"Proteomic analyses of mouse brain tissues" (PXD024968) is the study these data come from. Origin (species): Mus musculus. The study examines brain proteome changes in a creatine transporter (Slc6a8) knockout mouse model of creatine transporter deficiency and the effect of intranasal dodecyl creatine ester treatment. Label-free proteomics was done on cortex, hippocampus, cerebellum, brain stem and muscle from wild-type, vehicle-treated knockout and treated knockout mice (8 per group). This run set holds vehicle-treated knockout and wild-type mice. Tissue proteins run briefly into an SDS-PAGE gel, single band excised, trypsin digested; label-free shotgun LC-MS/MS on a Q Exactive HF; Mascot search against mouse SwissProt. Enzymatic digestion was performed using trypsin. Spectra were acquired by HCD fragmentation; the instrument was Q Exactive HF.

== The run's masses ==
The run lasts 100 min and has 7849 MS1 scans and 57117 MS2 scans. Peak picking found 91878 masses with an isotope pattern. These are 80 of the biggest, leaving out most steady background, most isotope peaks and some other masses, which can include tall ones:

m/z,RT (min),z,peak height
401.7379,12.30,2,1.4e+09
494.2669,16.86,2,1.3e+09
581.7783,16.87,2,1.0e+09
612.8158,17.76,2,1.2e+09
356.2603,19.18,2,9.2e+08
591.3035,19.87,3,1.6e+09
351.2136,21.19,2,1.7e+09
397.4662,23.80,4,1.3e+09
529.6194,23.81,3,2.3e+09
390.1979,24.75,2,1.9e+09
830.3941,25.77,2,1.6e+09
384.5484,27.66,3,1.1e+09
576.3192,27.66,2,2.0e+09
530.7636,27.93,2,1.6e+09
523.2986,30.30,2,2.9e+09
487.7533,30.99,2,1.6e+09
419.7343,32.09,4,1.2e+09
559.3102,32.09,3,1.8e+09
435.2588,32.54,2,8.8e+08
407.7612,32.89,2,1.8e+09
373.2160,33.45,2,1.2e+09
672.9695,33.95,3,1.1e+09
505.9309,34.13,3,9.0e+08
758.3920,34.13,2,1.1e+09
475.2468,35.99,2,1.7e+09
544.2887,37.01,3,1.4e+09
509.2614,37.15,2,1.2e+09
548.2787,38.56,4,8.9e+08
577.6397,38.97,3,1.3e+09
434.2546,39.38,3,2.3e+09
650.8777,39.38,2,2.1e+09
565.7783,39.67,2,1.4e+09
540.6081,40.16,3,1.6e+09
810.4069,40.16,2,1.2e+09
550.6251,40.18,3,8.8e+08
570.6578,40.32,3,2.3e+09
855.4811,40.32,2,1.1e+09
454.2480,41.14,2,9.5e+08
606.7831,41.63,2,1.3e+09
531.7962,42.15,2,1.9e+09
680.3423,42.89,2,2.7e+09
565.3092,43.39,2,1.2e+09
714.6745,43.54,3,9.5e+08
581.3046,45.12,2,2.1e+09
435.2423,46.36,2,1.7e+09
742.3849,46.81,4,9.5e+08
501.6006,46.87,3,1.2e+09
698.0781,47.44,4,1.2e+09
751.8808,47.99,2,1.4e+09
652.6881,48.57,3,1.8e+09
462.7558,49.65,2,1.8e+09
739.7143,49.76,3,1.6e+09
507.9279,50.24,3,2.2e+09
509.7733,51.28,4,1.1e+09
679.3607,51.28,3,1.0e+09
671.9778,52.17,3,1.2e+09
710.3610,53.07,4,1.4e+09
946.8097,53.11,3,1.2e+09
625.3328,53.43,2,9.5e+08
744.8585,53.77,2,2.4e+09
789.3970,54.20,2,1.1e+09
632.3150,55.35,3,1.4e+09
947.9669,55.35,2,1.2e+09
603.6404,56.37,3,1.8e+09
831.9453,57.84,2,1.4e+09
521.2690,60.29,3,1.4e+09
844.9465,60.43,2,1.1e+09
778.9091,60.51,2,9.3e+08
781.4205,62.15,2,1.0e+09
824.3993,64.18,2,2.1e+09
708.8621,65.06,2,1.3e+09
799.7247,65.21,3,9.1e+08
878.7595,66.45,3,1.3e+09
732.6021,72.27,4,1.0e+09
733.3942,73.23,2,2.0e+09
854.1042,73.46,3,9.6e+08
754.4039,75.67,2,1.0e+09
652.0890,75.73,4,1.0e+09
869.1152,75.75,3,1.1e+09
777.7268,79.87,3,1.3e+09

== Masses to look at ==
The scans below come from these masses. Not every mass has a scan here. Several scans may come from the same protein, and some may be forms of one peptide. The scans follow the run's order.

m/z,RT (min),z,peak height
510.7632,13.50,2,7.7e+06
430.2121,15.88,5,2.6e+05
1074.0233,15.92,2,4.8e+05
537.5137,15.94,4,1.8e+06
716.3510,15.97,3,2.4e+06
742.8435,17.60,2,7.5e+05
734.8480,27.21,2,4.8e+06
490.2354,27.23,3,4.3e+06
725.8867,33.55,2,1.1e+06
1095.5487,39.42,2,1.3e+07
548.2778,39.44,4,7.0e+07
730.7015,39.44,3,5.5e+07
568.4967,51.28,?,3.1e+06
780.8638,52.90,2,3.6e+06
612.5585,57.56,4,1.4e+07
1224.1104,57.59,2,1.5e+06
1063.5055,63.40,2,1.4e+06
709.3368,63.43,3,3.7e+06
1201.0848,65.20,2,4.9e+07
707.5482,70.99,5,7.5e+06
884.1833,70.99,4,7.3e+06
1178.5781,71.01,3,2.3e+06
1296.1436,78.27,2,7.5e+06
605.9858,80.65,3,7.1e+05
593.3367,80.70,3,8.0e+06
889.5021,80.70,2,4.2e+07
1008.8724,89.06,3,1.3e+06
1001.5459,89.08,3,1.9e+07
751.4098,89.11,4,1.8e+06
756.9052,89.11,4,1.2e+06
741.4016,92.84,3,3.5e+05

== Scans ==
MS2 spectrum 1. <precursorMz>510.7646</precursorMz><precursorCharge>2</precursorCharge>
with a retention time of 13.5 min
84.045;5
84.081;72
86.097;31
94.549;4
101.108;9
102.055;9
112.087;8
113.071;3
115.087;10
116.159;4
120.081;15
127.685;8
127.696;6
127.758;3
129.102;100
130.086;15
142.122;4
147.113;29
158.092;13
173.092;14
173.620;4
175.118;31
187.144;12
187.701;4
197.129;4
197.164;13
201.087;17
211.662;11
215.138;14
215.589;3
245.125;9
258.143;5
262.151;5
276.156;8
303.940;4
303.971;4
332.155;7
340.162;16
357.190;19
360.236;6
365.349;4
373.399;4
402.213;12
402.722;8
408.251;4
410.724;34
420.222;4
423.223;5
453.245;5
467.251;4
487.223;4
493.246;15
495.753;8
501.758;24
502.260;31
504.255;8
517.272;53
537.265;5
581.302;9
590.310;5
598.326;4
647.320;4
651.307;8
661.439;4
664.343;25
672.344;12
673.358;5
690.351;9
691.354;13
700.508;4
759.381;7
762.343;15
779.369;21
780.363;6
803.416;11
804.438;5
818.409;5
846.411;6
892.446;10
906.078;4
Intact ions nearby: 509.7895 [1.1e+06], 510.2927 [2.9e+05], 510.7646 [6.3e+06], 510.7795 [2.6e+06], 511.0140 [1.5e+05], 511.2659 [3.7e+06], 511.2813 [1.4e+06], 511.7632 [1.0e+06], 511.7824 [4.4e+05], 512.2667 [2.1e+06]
Assignments: 517.272 y5; 410.724 y7^2+; 175.118 y1; 502.260 p-17^2+; 664.343 y6; 501.758 p-18^2+; 357.190 b3; 201.087 b2; 340.162 b3-17; 120.081 F immonium; 173.092 a2; 158.092 y1-17; 672.344 b6; 402.213 y4-18; 803.416 y7-17; 102.055 E immonium; 245.125 y2-17; 112.087 R-17 immonium; 504.255 b4; 332.155 y3-17; 759.381 b7; 846.411 b8; 84.045 E-18 immonium; 262.151 y2; 420.222 y4; 647.320 y6-17; 487.223 b4-17
Hits:
  AERFPASSR, probability 0.99
Likely co-fragmented peptide: KIQNNFEK/2 at m/z 510.78, with 147.113 y1; 276.156 y2; 423.223 y3; 537.265 y4; 651.307 y5; 779.369 y6; 892.446 y7

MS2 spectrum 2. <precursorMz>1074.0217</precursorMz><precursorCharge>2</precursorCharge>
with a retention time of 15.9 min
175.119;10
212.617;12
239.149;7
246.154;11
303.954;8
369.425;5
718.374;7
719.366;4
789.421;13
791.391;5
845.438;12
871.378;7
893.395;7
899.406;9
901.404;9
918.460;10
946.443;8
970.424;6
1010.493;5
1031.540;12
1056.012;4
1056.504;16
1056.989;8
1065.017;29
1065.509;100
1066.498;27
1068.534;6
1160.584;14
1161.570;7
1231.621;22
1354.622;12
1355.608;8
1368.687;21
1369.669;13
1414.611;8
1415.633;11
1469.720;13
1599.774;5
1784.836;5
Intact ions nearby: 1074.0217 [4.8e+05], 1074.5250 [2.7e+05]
Assignments: 1065.509 p-17^2+; 1065.017 p-18^2+; 1231.621 y11; 1368.687 y12; 1160.584 y10; 1469.720 y13; 789.421 y7; 1031.540 y9; 246.154 y2; 175.119 y1; 918.460 y8; 718.374 y6; 239.149 b2-18; 970.424 b8-17; 791.391 y14-17^2+
Hits:
  QKYEETHAELEASQKEAR, probability 0.99

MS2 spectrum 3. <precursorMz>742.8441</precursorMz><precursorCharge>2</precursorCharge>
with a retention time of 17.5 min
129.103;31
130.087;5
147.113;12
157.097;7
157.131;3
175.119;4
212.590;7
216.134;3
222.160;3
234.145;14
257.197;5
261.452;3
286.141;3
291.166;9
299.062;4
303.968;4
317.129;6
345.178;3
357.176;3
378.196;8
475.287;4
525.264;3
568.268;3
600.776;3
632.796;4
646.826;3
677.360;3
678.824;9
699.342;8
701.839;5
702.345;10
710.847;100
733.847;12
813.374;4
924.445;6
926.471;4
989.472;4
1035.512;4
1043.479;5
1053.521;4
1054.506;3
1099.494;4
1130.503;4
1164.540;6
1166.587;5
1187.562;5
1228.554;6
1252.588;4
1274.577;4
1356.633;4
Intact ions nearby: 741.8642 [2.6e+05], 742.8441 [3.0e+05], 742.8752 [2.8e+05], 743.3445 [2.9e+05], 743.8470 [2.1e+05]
Assignments: 710.847 p-64^2+; 129.103 a2; 234.145 y2; 147.113 y1; 733.847 p-18^2+; 291.166 y3; 699.342 b7; 378.196 y4; 157.097 b2; 130.087 y1-17; 1274.577 b13-64; 813.374 b8; 216.134 y2-18; 357.176 b4; 525.264 y5; 286.141 b3
Hits:
  GVEAARDNM(+15.99)FSGSK, probability 0.99

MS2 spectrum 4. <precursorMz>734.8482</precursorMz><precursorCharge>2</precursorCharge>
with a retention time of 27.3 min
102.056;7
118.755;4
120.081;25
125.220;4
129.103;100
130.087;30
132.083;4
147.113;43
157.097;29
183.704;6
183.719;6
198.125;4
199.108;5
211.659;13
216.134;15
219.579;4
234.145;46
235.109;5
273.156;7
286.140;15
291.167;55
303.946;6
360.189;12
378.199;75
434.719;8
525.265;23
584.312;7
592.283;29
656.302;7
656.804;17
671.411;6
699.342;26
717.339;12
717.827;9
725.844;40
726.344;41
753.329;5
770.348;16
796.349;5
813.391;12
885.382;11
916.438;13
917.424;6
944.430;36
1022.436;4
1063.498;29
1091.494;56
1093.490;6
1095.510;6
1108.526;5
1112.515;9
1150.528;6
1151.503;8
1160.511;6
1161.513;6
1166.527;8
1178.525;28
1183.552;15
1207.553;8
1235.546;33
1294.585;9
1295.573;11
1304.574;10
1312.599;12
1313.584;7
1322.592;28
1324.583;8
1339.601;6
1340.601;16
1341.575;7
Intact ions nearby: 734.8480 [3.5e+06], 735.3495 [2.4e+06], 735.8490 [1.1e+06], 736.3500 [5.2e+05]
Compared with scan 3, this peptide measures about 15.99 Da lighter. Shared peaks include scan 3's b3, b7, b8, y1, y2, y3, y4 and y5.
Assignments: 129.103 a2; 378.199 y4; 1091.494 b10; 291.167 y3; 234.145 y2; 147.113 y1; 726.344 p-18^2+ isotope; 725.844 p-18^2+; 944.430 b9; 1235.546 b12; 130.087 y1-17; 1063.498 a10; 592.283 y11^2+; 157.097 b2; 1178.525 b11; 1322.592 b13; 699.342 b7; 120.081 F immonium; 525.265 y5; 656.804 y12^2+; 770.348 y7; 216.134 y2-18; 1183.552 y11; 286.140 b3; 916.438 a9; 360.189 y4-18; 813.391 b8; 1312.599 y12; 885.382 y8; 1295.573 y12-17; 1304.574 b13-18; 1294.585 y12-18; 1112.515 y10; 1207.553 a12; 1166.527 y11-17; 584.312 b6; 102.056 E immonium; 656.302 y6; 273.156 y3-18; 1161.513 b11-17; 1150.528 a11; 1160.511 b11-18; 753.329 y7-17; 796.349 b8-17; 235.109 int FS
Hits:
  GVEAARDNMFSGSK, probability 0.99

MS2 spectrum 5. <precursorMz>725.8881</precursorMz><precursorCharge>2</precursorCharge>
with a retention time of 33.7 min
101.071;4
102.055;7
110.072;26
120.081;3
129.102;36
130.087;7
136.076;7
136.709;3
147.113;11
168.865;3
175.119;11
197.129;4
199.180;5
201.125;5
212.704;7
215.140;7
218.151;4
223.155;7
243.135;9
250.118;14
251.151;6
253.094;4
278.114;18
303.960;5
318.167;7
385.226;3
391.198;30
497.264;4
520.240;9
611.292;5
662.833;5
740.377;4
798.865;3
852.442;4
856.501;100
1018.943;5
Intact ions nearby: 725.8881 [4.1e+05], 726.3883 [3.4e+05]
Assignments: no ion series assigned
Hits: no peptide assigned

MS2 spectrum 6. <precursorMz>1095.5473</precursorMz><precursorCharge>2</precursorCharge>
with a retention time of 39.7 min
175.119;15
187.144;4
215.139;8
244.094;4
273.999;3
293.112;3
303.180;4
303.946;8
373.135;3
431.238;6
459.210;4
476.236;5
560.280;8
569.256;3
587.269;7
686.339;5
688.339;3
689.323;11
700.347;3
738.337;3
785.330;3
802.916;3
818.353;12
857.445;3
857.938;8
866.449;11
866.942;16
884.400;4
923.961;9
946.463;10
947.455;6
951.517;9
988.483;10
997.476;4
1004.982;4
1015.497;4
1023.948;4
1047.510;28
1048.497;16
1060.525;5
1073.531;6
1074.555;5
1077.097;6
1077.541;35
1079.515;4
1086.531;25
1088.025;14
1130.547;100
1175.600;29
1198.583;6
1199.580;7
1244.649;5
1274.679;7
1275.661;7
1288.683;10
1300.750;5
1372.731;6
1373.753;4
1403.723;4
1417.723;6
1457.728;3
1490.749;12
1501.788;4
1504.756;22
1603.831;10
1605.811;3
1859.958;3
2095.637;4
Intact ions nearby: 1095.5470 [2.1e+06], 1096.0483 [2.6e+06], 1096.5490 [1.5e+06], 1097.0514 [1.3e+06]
Assignments: 1175.600 y9; 1047.510 y8; 1504.756 y12; 175.119 y1; 689.323 y5; 866.449 y14^2+; 1603.831 y13; 946.463 y7; 1288.683 y10; 988.483 y16^2+; 923.961 y15^2+; 215.139 b2; 560.280 y4; 857.938 y14-17^2+; 587.269 b5; 1417.723 y11; 1372.731 b12; 431.238 y3; 686.339 b6; 1244.649 b11; 187.144 a2; 244.094 int DQ; 1015.497 b9; 997.476 b9-18; 1501.788 b13; 884.400 b8-18; 459.210 b4; 303.180 y2; 373.135 int EDQ; 857.445 y14-18^2+; 569.256 b5-18
Hits:
  TLEDQVSELKTKEEEQQR, probability 0.85

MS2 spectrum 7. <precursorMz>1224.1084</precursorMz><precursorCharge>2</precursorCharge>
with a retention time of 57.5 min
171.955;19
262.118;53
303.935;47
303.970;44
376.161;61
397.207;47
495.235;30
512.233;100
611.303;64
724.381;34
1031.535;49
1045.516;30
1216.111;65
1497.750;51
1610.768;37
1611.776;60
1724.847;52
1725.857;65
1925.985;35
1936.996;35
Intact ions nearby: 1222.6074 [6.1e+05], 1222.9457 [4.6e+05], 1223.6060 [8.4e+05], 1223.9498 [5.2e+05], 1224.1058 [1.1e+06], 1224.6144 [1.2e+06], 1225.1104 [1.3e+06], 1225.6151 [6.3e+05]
Assignments: 512.233 y4; 1725.857 y15 isotope; 611.303 y5; 376.161 b3; 1611.776 b14 isotope; 262.118 b2; 1724.847 y15; 1497.750 y13; 1031.535 y9; 397.207 y3; 1610.768 b14; 724.381 y6
Hits:
  FNNFSLNLNTNHGHILVDYSK, probability 0.99

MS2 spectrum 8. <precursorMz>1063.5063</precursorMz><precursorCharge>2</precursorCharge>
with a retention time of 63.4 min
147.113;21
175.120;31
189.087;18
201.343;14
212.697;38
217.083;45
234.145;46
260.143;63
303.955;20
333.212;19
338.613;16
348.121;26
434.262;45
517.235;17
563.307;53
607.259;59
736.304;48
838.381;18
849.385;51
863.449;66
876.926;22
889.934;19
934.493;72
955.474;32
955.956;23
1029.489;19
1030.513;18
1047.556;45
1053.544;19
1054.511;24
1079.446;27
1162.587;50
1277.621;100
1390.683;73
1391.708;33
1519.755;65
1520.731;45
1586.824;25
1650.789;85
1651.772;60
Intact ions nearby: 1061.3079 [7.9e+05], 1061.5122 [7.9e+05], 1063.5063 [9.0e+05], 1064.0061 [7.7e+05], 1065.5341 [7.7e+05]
Assignments: 1277.621 y12; 1650.789 y15; 1390.683 y13; 934.493 y9; 863.449 y8; 1519.755 y14; 260.143 int MK; 607.259 b5; 563.307 y5; 849.385 b7; 1162.587 y11; 736.304 b6; 234.145 y2; 217.083 b2; 434.262 y4; 1047.556 y10; 955.474 y17^2+; 1079.446 b9; 348.121 b3; 1054.511 p-18^2+; 147.113 y1; 333.212 y3; 889.934 y16^2+; 189.087 a2
Hits:
  SEMKMEIDDLASNVETVSK, probability 0.99

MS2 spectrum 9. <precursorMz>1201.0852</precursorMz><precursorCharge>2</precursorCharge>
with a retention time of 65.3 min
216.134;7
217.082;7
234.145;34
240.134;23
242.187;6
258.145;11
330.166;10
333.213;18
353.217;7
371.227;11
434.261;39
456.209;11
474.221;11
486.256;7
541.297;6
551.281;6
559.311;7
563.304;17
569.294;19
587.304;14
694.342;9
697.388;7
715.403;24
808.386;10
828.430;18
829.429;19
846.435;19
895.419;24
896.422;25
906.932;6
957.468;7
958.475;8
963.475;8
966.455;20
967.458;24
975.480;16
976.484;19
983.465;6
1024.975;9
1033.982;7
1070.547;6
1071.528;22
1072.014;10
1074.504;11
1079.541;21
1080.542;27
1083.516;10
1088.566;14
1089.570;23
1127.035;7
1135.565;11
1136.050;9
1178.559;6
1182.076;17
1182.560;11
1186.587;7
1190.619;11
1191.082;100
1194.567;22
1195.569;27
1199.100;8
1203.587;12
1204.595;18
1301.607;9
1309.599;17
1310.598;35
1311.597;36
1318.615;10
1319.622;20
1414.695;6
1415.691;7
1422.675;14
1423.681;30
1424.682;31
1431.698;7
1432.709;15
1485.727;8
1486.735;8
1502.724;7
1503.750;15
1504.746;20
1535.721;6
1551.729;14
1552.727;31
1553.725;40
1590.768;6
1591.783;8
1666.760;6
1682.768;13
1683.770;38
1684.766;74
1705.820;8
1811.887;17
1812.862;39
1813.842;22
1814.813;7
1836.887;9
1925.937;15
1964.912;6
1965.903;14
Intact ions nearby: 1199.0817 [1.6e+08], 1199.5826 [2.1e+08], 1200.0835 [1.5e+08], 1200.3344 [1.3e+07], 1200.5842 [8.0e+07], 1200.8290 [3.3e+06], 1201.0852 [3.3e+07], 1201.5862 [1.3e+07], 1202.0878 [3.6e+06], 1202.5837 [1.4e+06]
Assignments: 1191.082 p-18^2+; 434.261 y4; 234.145 y2; 240.134 b2-18; 1071.528 y19^2+; 846.435 y8-17; 333.213 y3; 563.304 y5; 1925.937 y17; 1965.903 b17; 456.209 b4-18; 258.145 b2; 474.221 b4; 1074.504 b19-18^2+; 1135.565 y20^2+; 1083.516 b19^2+; 330.166 int VET; 1024.975 b18-18^2+; 963.475 y17^2+; 216.134 y2-18; 1127.035 b20^2+; 1033.982 b18^2+; 1502.724 y14-17; 1666.760 y15; 983.465 b17^2+
Hits:
  EKSEMKM(+15.99)EIDDLASNVETVSK selected as M+2, probability 0.45
  EKSEM(+15.99)KMEIDDLASNVETVSK selected as M+2, probability 0.05

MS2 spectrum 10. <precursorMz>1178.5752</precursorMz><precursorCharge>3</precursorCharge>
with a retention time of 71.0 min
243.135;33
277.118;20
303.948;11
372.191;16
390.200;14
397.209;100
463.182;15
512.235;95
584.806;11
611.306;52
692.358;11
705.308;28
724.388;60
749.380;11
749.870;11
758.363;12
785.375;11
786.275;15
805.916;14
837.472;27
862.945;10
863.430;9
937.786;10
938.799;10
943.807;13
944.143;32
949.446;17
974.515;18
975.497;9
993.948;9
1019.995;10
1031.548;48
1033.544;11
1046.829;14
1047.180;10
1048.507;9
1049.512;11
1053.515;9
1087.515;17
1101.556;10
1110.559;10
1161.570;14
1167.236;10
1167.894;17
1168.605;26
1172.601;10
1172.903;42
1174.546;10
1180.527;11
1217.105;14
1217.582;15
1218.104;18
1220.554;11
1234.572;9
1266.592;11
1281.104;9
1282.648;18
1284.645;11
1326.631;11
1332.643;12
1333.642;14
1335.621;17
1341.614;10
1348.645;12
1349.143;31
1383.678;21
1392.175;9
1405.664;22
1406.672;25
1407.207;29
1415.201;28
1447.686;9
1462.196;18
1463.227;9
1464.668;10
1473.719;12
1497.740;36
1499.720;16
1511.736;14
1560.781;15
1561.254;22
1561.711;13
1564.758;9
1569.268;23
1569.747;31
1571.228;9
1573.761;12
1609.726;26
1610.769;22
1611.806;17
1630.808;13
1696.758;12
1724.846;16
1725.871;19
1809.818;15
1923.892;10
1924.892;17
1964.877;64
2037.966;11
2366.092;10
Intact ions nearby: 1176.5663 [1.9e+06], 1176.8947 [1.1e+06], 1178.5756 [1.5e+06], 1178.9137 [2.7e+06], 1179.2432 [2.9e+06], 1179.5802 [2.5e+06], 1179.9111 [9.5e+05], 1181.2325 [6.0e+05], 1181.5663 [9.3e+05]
Relative to scan 7, this peptide measures about 1086.50 Da heavier. The peaks in common include that scan's y3, y4, y5, y6, y9, y13 and y15.
Assignments: 397.209 y3; 512.235 y4; 724.388 y6; 611.306 y5; 1031.548 y9; 1172.903 p-17^3+; 1497.740 y13; 243.135 b2; 1349.143 b23^2+; 1415.201 y24^2+; 705.308 b6; 837.472 y7; 1609.726 b13; 1168.605 y10; 1406.672 y24-17^2+; 1569.268 b27^2+; 1405.664 b24^2+; 1383.678 y12; 277.118 int FE; 974.515 y8; 1282.648 y11; 1462.196 b25^2+; 1924.892 b16 isotope; 1087.515 b9; 1499.720 y26-17^2+; 372.191 b3-18; 1724.846 y15; 1809.818 b15; 463.182 int FEAD; 805.916 y14^2+; 390.200 b3; 1511.736 b26^2+; 1696.758 b14; 692.358 y12^2+; 584.806 y10^2+; 749.380 y13^2+; 1174.546 b20-18^2+; 1923.892 b16; 2366.092 b20; 862.945 y15^2+; 1234.572 b10
Hits:
  ELFEADPERFNNFSLNLNTNHGHILVDYSK, probability 0.99

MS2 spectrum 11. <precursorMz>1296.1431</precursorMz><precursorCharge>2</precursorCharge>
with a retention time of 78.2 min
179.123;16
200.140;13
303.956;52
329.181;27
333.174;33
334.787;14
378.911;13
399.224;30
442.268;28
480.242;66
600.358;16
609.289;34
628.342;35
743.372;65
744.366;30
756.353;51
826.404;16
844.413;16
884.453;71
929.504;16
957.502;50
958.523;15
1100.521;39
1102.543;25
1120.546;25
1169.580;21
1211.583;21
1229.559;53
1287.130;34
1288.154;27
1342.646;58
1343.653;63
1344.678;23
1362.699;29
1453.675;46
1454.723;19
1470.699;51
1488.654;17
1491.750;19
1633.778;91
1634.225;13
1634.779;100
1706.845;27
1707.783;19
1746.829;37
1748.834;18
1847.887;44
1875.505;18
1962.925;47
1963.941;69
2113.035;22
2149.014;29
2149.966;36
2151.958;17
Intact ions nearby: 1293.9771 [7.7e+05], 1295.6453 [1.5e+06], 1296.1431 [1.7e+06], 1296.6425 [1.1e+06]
Assignments: no ion series assigned
Hits: unidentified

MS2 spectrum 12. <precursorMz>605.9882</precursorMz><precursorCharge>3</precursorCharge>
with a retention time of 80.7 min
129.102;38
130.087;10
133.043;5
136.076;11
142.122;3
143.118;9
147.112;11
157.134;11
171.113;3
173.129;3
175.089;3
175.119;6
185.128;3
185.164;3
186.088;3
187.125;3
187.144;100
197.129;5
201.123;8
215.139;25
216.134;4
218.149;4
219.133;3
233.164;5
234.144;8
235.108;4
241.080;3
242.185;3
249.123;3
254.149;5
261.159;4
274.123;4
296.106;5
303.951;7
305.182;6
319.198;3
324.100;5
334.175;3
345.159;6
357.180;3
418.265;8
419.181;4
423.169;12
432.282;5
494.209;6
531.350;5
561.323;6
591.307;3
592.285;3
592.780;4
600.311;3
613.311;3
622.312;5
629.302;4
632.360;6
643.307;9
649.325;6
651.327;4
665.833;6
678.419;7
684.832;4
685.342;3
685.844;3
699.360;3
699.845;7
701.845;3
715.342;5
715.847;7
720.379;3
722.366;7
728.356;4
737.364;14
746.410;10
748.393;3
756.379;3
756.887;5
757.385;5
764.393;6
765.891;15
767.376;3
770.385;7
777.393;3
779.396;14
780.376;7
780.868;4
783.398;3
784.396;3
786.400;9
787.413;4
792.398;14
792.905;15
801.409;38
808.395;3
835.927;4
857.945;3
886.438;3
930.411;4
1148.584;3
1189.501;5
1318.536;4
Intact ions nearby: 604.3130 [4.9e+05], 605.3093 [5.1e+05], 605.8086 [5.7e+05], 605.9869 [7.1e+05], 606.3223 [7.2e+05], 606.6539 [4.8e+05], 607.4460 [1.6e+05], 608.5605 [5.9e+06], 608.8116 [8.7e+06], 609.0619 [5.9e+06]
Assignments: 187.144 a2; 801.409 y15^2+; 129.102 y1-18; 215.139 b2; 765.891 y14^2+; 792.905 y15-17^2+; 792.398 y15-18^2+; 147.112 y1; 157.134 int LA-28; 130.087 y1-17; 234.144 y2; 201.123 y4-17^2+; 418.265 y4; 722.366 y13^2+; 678.419 y6; 665.833 y12^2+; 305.182 y3; 622.312 y11^2+; 757.385 y14-17^2+; 531.350 y5; 756.887 y14-18^2+; 197.129 b2-18; 233.164 int LF-28; 261.159 int LF; 216.134 y2-18; 857.945 y16^2+; 185.128 int LA; 613.311 y11-18^2+; 600.311 p-17^3+
Hits:
  TLASLSPETSLFIIASK plus a potassium ion in place of a proton (+37.956 Da), site not determined, probability 0.90

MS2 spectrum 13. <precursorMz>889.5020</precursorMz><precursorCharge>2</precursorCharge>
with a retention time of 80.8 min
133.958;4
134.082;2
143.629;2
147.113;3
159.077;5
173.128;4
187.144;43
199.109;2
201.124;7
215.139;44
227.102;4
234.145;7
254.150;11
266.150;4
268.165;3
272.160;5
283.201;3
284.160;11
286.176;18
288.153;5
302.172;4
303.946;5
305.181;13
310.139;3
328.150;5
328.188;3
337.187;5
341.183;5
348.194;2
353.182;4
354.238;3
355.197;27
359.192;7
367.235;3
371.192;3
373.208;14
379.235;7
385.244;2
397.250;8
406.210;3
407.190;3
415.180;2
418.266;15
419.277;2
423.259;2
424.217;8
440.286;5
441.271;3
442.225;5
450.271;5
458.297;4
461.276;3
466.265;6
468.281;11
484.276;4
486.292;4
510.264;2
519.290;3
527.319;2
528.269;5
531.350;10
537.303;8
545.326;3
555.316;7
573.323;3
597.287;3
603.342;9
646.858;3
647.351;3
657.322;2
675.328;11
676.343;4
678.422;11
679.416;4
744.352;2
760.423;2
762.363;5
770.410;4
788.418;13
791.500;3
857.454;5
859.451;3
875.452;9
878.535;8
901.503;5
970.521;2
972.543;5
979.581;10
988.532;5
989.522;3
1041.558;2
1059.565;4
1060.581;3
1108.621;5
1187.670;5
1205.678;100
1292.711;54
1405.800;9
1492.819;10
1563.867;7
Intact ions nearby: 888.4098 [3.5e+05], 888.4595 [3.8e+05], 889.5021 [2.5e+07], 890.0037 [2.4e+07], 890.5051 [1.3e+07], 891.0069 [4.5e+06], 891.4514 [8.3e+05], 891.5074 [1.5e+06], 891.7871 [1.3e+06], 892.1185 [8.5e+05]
Relative to scan 12, the neutral mass is about 37.95 Da lighter. The peaks in common include scan 12's b2, y1, y2, y3, y4, y5 and y6. Shifted by that mass, divided by the ion's charge: that scan's y11^2+ to 603.342, y12^2+ to 646.858.
Assignments: 1205.678 y11; 1292.711 y12; 215.139 b2; 187.144 a2; 355.197 b4-18; 286.176 b3; 418.266 y4; 373.208 b4; 305.181 y3; 468.281 b5-18; 284.160 int TSL-18; 254.150 int LAS-18; 678.422 y6; 979.581 y9; 1492.819 y14; 531.350 y5; 1405.800 y13; 603.342 y11^2+; 878.535 y8; 234.145 y2; 1563.867 y15; 555.316 b6-18; 201.124 int SL; 359.192 int ASLS; 328.150 int PET; 1108.621 y10; 272.160 int LAS; 288.153 y3-17; 1187.670 y11-18; 159.077 int AS; 528.269 int PETSL; 173.128 int SL-28; 486.292 b5; 302.172 int TSL; 458.297 a5; 227.102 int PE; 268.165 b3-18; 791.500 y7; 310.139 int PET-18; 147.113 y1; 461.276 int SLFI; 545.326 a6; 646.858 y12^2+; 573.323 b6; 415.180 int SPET; 199.109 int PE-28; 385.244 int LASL; 348.194 int SLF
Hits:
  TLASLSPETSLFIIASK, probability 0.99

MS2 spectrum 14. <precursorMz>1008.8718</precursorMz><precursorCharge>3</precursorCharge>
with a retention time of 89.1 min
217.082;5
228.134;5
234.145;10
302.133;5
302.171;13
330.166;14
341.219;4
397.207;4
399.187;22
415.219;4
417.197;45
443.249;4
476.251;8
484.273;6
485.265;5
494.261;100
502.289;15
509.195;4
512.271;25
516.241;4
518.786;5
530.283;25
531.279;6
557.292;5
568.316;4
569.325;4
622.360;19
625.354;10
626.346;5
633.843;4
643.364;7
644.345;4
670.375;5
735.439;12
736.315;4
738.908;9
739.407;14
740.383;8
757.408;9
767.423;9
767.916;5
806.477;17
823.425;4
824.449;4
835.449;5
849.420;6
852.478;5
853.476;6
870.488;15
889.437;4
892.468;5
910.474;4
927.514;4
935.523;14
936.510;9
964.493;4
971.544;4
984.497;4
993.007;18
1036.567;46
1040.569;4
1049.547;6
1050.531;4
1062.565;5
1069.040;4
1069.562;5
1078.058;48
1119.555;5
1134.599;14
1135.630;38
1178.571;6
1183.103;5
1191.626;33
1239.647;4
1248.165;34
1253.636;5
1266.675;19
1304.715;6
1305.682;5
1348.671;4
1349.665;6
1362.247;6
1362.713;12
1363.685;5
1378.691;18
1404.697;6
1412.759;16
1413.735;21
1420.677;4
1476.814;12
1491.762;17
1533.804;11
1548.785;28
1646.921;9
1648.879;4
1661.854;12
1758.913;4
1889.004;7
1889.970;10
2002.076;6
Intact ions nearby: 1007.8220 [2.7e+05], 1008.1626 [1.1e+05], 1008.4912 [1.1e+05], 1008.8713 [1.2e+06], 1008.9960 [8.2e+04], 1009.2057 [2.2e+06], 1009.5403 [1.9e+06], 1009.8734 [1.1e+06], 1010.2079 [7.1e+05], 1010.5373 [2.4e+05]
Assignments: 494.261 y4; 1078.058 y21^2+; 1036.567 y9; 417.197 b4; 1135.630 y10; 1248.165 y24^2+; 1191.626 y23^2+; 1548.785 b16; 512.271 b5-18; 530.283 b5; 399.187 b4-18; 1266.675 y11; 622.360 y5; 993.007 y19^2+; 1378.691 b14; 806.477 y7; 1491.762 b15; 1412.759 y27^2+; 870.488 b8; 502.289 a5; 330.166 int ITD; 739.407 b7-18; 935.523 y8; 1134.599 y22^2+; 302.171 b3; 1476.814 y13; 735.439 y6; 1889.970 b19; 625.354 b6-18; 234.145 y2; 757.408 b7; 738.908 y13^2+; 767.423 y14^2+; 1646.921 y15; 740.383 b7-17; 476.251 y4-18; 643.364 b6; 1049.547 y20^2+; 853.476 b8-17; 1304.715 y25^2+; 217.082 int TD; 852.478 b8-18; 1305.682 b26-18^2+; 228.134 int IN; 302.133 int TEA; 518.786 y9^2+; 1183.103 y23-17^2+; 892.468 y16^2+; 633.843 y11^2+; 443.249 int ITDI; 1239.647 y24-17^2+; 927.514 b9; 397.207 y3; 964.493 y18^2+; 415.219 int TEAL; 1758.913 b18; 1069.040 y21-18^2+; 341.219 int IIN; 984.497 y19-17^2+; 568.316 y10^2+
Hits:
  SITDIINIGIGGSDLGPLMVTEALKPYSK with a sodium ion in place of a proton (+21.982 Da) (unlocalised), probability 0.90

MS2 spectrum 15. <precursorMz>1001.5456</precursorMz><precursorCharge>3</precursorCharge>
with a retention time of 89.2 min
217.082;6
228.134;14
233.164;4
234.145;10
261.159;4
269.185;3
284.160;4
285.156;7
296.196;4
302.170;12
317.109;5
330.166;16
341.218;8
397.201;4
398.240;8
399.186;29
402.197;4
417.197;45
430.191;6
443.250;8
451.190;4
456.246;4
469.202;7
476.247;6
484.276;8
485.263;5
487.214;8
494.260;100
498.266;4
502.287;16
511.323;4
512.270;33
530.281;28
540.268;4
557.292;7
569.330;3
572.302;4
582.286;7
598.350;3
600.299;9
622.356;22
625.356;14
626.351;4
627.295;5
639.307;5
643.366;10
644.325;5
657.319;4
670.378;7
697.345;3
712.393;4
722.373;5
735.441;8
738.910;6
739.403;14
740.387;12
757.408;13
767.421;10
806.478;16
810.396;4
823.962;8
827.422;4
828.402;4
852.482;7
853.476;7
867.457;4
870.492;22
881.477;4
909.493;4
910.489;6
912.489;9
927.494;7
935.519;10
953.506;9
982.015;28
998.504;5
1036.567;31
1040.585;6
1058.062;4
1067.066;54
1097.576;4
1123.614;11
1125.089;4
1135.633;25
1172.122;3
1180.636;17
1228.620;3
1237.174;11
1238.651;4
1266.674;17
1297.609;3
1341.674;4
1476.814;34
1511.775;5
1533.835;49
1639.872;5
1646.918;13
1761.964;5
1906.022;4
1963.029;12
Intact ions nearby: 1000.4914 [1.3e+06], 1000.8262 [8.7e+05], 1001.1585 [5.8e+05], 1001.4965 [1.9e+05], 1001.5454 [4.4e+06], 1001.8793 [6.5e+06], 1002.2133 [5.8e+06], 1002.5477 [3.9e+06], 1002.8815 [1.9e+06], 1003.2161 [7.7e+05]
Relative to scan 14, this peptide measures about 21.98 Da lighter. Recurring here: scan 14's y8, y9, y10, y11, y13, y13^2+, y14^2+ and y15. Moved by the same mass, divided by the ion's charge: scan 14's y16^2+ to 881.477, y18^2+ to 953.506, y19^2+ to 982.015, y21^2+ to 1067.066, y22^2+ to 1123.614.
Assignments: 494.260 y4; 1067.066 y21^2+; 1533.835 y14; 417.197 b4; 1476.814 y13; 512.270 b5-18; 1036.567 y9; 399.186 b4-18; 530.281 b5; 982.015 y19^2+; 1135.633 y10; 622.356 y5; 870.492 b8; 1266.674 y11; 1180.636 y23^2+; 330.166 int ITD; 502.287 a5; 806.478 y7; 625.356 b6-18; 739.403 b7-18; 228.134 int IN; 1646.918 y15; 757.408 b7; 740.387 b7-17; 302.170 b3; 1963.029 y19; 1123.614 y22^2+; 1237.174 y24^2+; 767.421 y14^2+; 643.366 b6; 234.145 y2; 935.519 y8; 953.506 y18^2+; 735.441 y6; 823.962 y15^2+; 341.218 int IIN; 443.250 int ITDI; 398.240 int INIG; 285.156 int NIG; 852.482 b8-18; 738.910 y13^2+; 476.247 y4-18; 910.489 b9-17; 217.082 int TD; 317.109 int GGSD; 456.246 int DIIN; 284.160 b3-18; 881.477 y16^2+; 1058.062 y21-18^2+; 1172.122 y23-17^2+
Hits:
  SITDIINIGIGGSDLGPLMVTEALKPYSK, probability 0.99

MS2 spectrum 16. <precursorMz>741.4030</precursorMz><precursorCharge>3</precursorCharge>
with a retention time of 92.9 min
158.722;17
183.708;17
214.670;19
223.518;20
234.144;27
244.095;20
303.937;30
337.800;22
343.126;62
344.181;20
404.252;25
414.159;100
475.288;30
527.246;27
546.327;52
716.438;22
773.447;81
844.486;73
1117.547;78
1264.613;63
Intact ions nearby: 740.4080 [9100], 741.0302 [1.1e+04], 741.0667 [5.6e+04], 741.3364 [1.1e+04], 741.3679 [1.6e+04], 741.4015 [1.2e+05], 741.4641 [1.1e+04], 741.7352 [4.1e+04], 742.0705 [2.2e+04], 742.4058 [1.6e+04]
Assignments: 773.447 y8; 546.327 y6; 475.288 y5; 234.144 y2; 404.252 y4
Hits:
  TVQGERWKTTPYQVAAGISK selected as M+2, probability 0.90

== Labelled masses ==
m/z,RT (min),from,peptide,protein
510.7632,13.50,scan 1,AERFPASSR,Ldb3
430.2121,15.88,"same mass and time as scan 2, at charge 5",QKYEETHAELEASQKEAR,Myh2
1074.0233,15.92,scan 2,QKYEETHAELEASQKEAR,Myh2
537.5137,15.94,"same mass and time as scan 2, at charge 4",QKYEETHAELEASQKEAR,Myh2
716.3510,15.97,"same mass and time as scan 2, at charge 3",QKYEETHAELEASQKEAR,Myh2
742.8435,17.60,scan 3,GVEAARDNM(+15.99)FSGSK,Gpi
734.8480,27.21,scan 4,GVEAARDNMFSGSK,Gpi
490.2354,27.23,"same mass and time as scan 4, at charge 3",GVEAARDNMFSGSK,Gpi
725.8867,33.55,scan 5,no label,-
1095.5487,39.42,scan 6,TLEDQVSELKTKEEEQQR,Myh1
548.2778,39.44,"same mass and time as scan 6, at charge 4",TLEDQVSELKTKEEEQQR,Myh1
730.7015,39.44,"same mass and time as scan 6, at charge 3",TLEDQVSELKTKEEEQQR,Myh1
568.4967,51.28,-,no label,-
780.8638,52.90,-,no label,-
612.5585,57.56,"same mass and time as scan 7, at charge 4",FNNFSLNLNTNHGHILVDYSK,Gpi
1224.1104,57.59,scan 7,FNNFSLNLNTNHGHILVDYSK,Gpi
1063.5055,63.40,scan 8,SEMKMEIDDLASNVETVSK,Myh2
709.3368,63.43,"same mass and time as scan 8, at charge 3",SEMKMEIDDLASNVETVSK,Myh2
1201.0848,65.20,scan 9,EKSEMKM(+15.99)EIDDLASNVETVSK selected as M+2 (only a guess),"Myh2, if the peptide is right"
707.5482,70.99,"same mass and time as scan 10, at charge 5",ELFEADPERFNNFSLNLNTNHGHILVDYSK,Gpi
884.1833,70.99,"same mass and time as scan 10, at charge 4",ELFEADPERFNNFSLNLNTNHGHILVDYSK,Gpi
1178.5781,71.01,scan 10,ELFEADPERFNNFSLNLNTNHGHILVDYSK,Gpi
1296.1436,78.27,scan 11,no label,-
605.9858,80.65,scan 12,"TLASLSPETSLFIIASK plus a potassium ion in place of a proton (+37.956 Da), site not determined",Gpi
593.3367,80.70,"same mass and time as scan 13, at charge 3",TLASLSPETSLFIIASK,Gpi
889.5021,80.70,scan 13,TLASLSPETSLFIIASK,Gpi
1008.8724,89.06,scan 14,"SITDIINIGIGGSDLGPLMVTEALKPYSK, carrying a sodium ion in place of a proton (+21.982 Da) at an undetermined site",Gpi
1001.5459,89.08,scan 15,SITDIINIGIGGSDLGPLMVTEALKPYSK,Gpi
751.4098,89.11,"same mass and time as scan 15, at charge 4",SITDIINIGIGGSDLGPLMVTEALKPYSK,Gpi
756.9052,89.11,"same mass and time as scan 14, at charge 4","SITDIINIGIGGSDLGPLMVTEALKPYSK plus a sodium ion in place of a proton (+21.982 Da), site not determined",Gpi
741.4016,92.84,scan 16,TVQGERWKTTPYQVAAGISK selected as M+2,Tars3

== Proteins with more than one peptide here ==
- Scans 2 and 8: 2 peptides of Myosin-2 (Myh2, G3UW82). These scans cover residues 1229-1247 and 1465-1482 of its 1942 residues. Scan 9 may belong here too.
- Scans 3, 4, 7, 10, 12, 13, 14 and 15: 5 peptides of Glucose-6-phosphate isomerase (Gpi, P06745). These scans cover residues 28-57, 76-89, 148-176 and 195-211 of its 558 residues.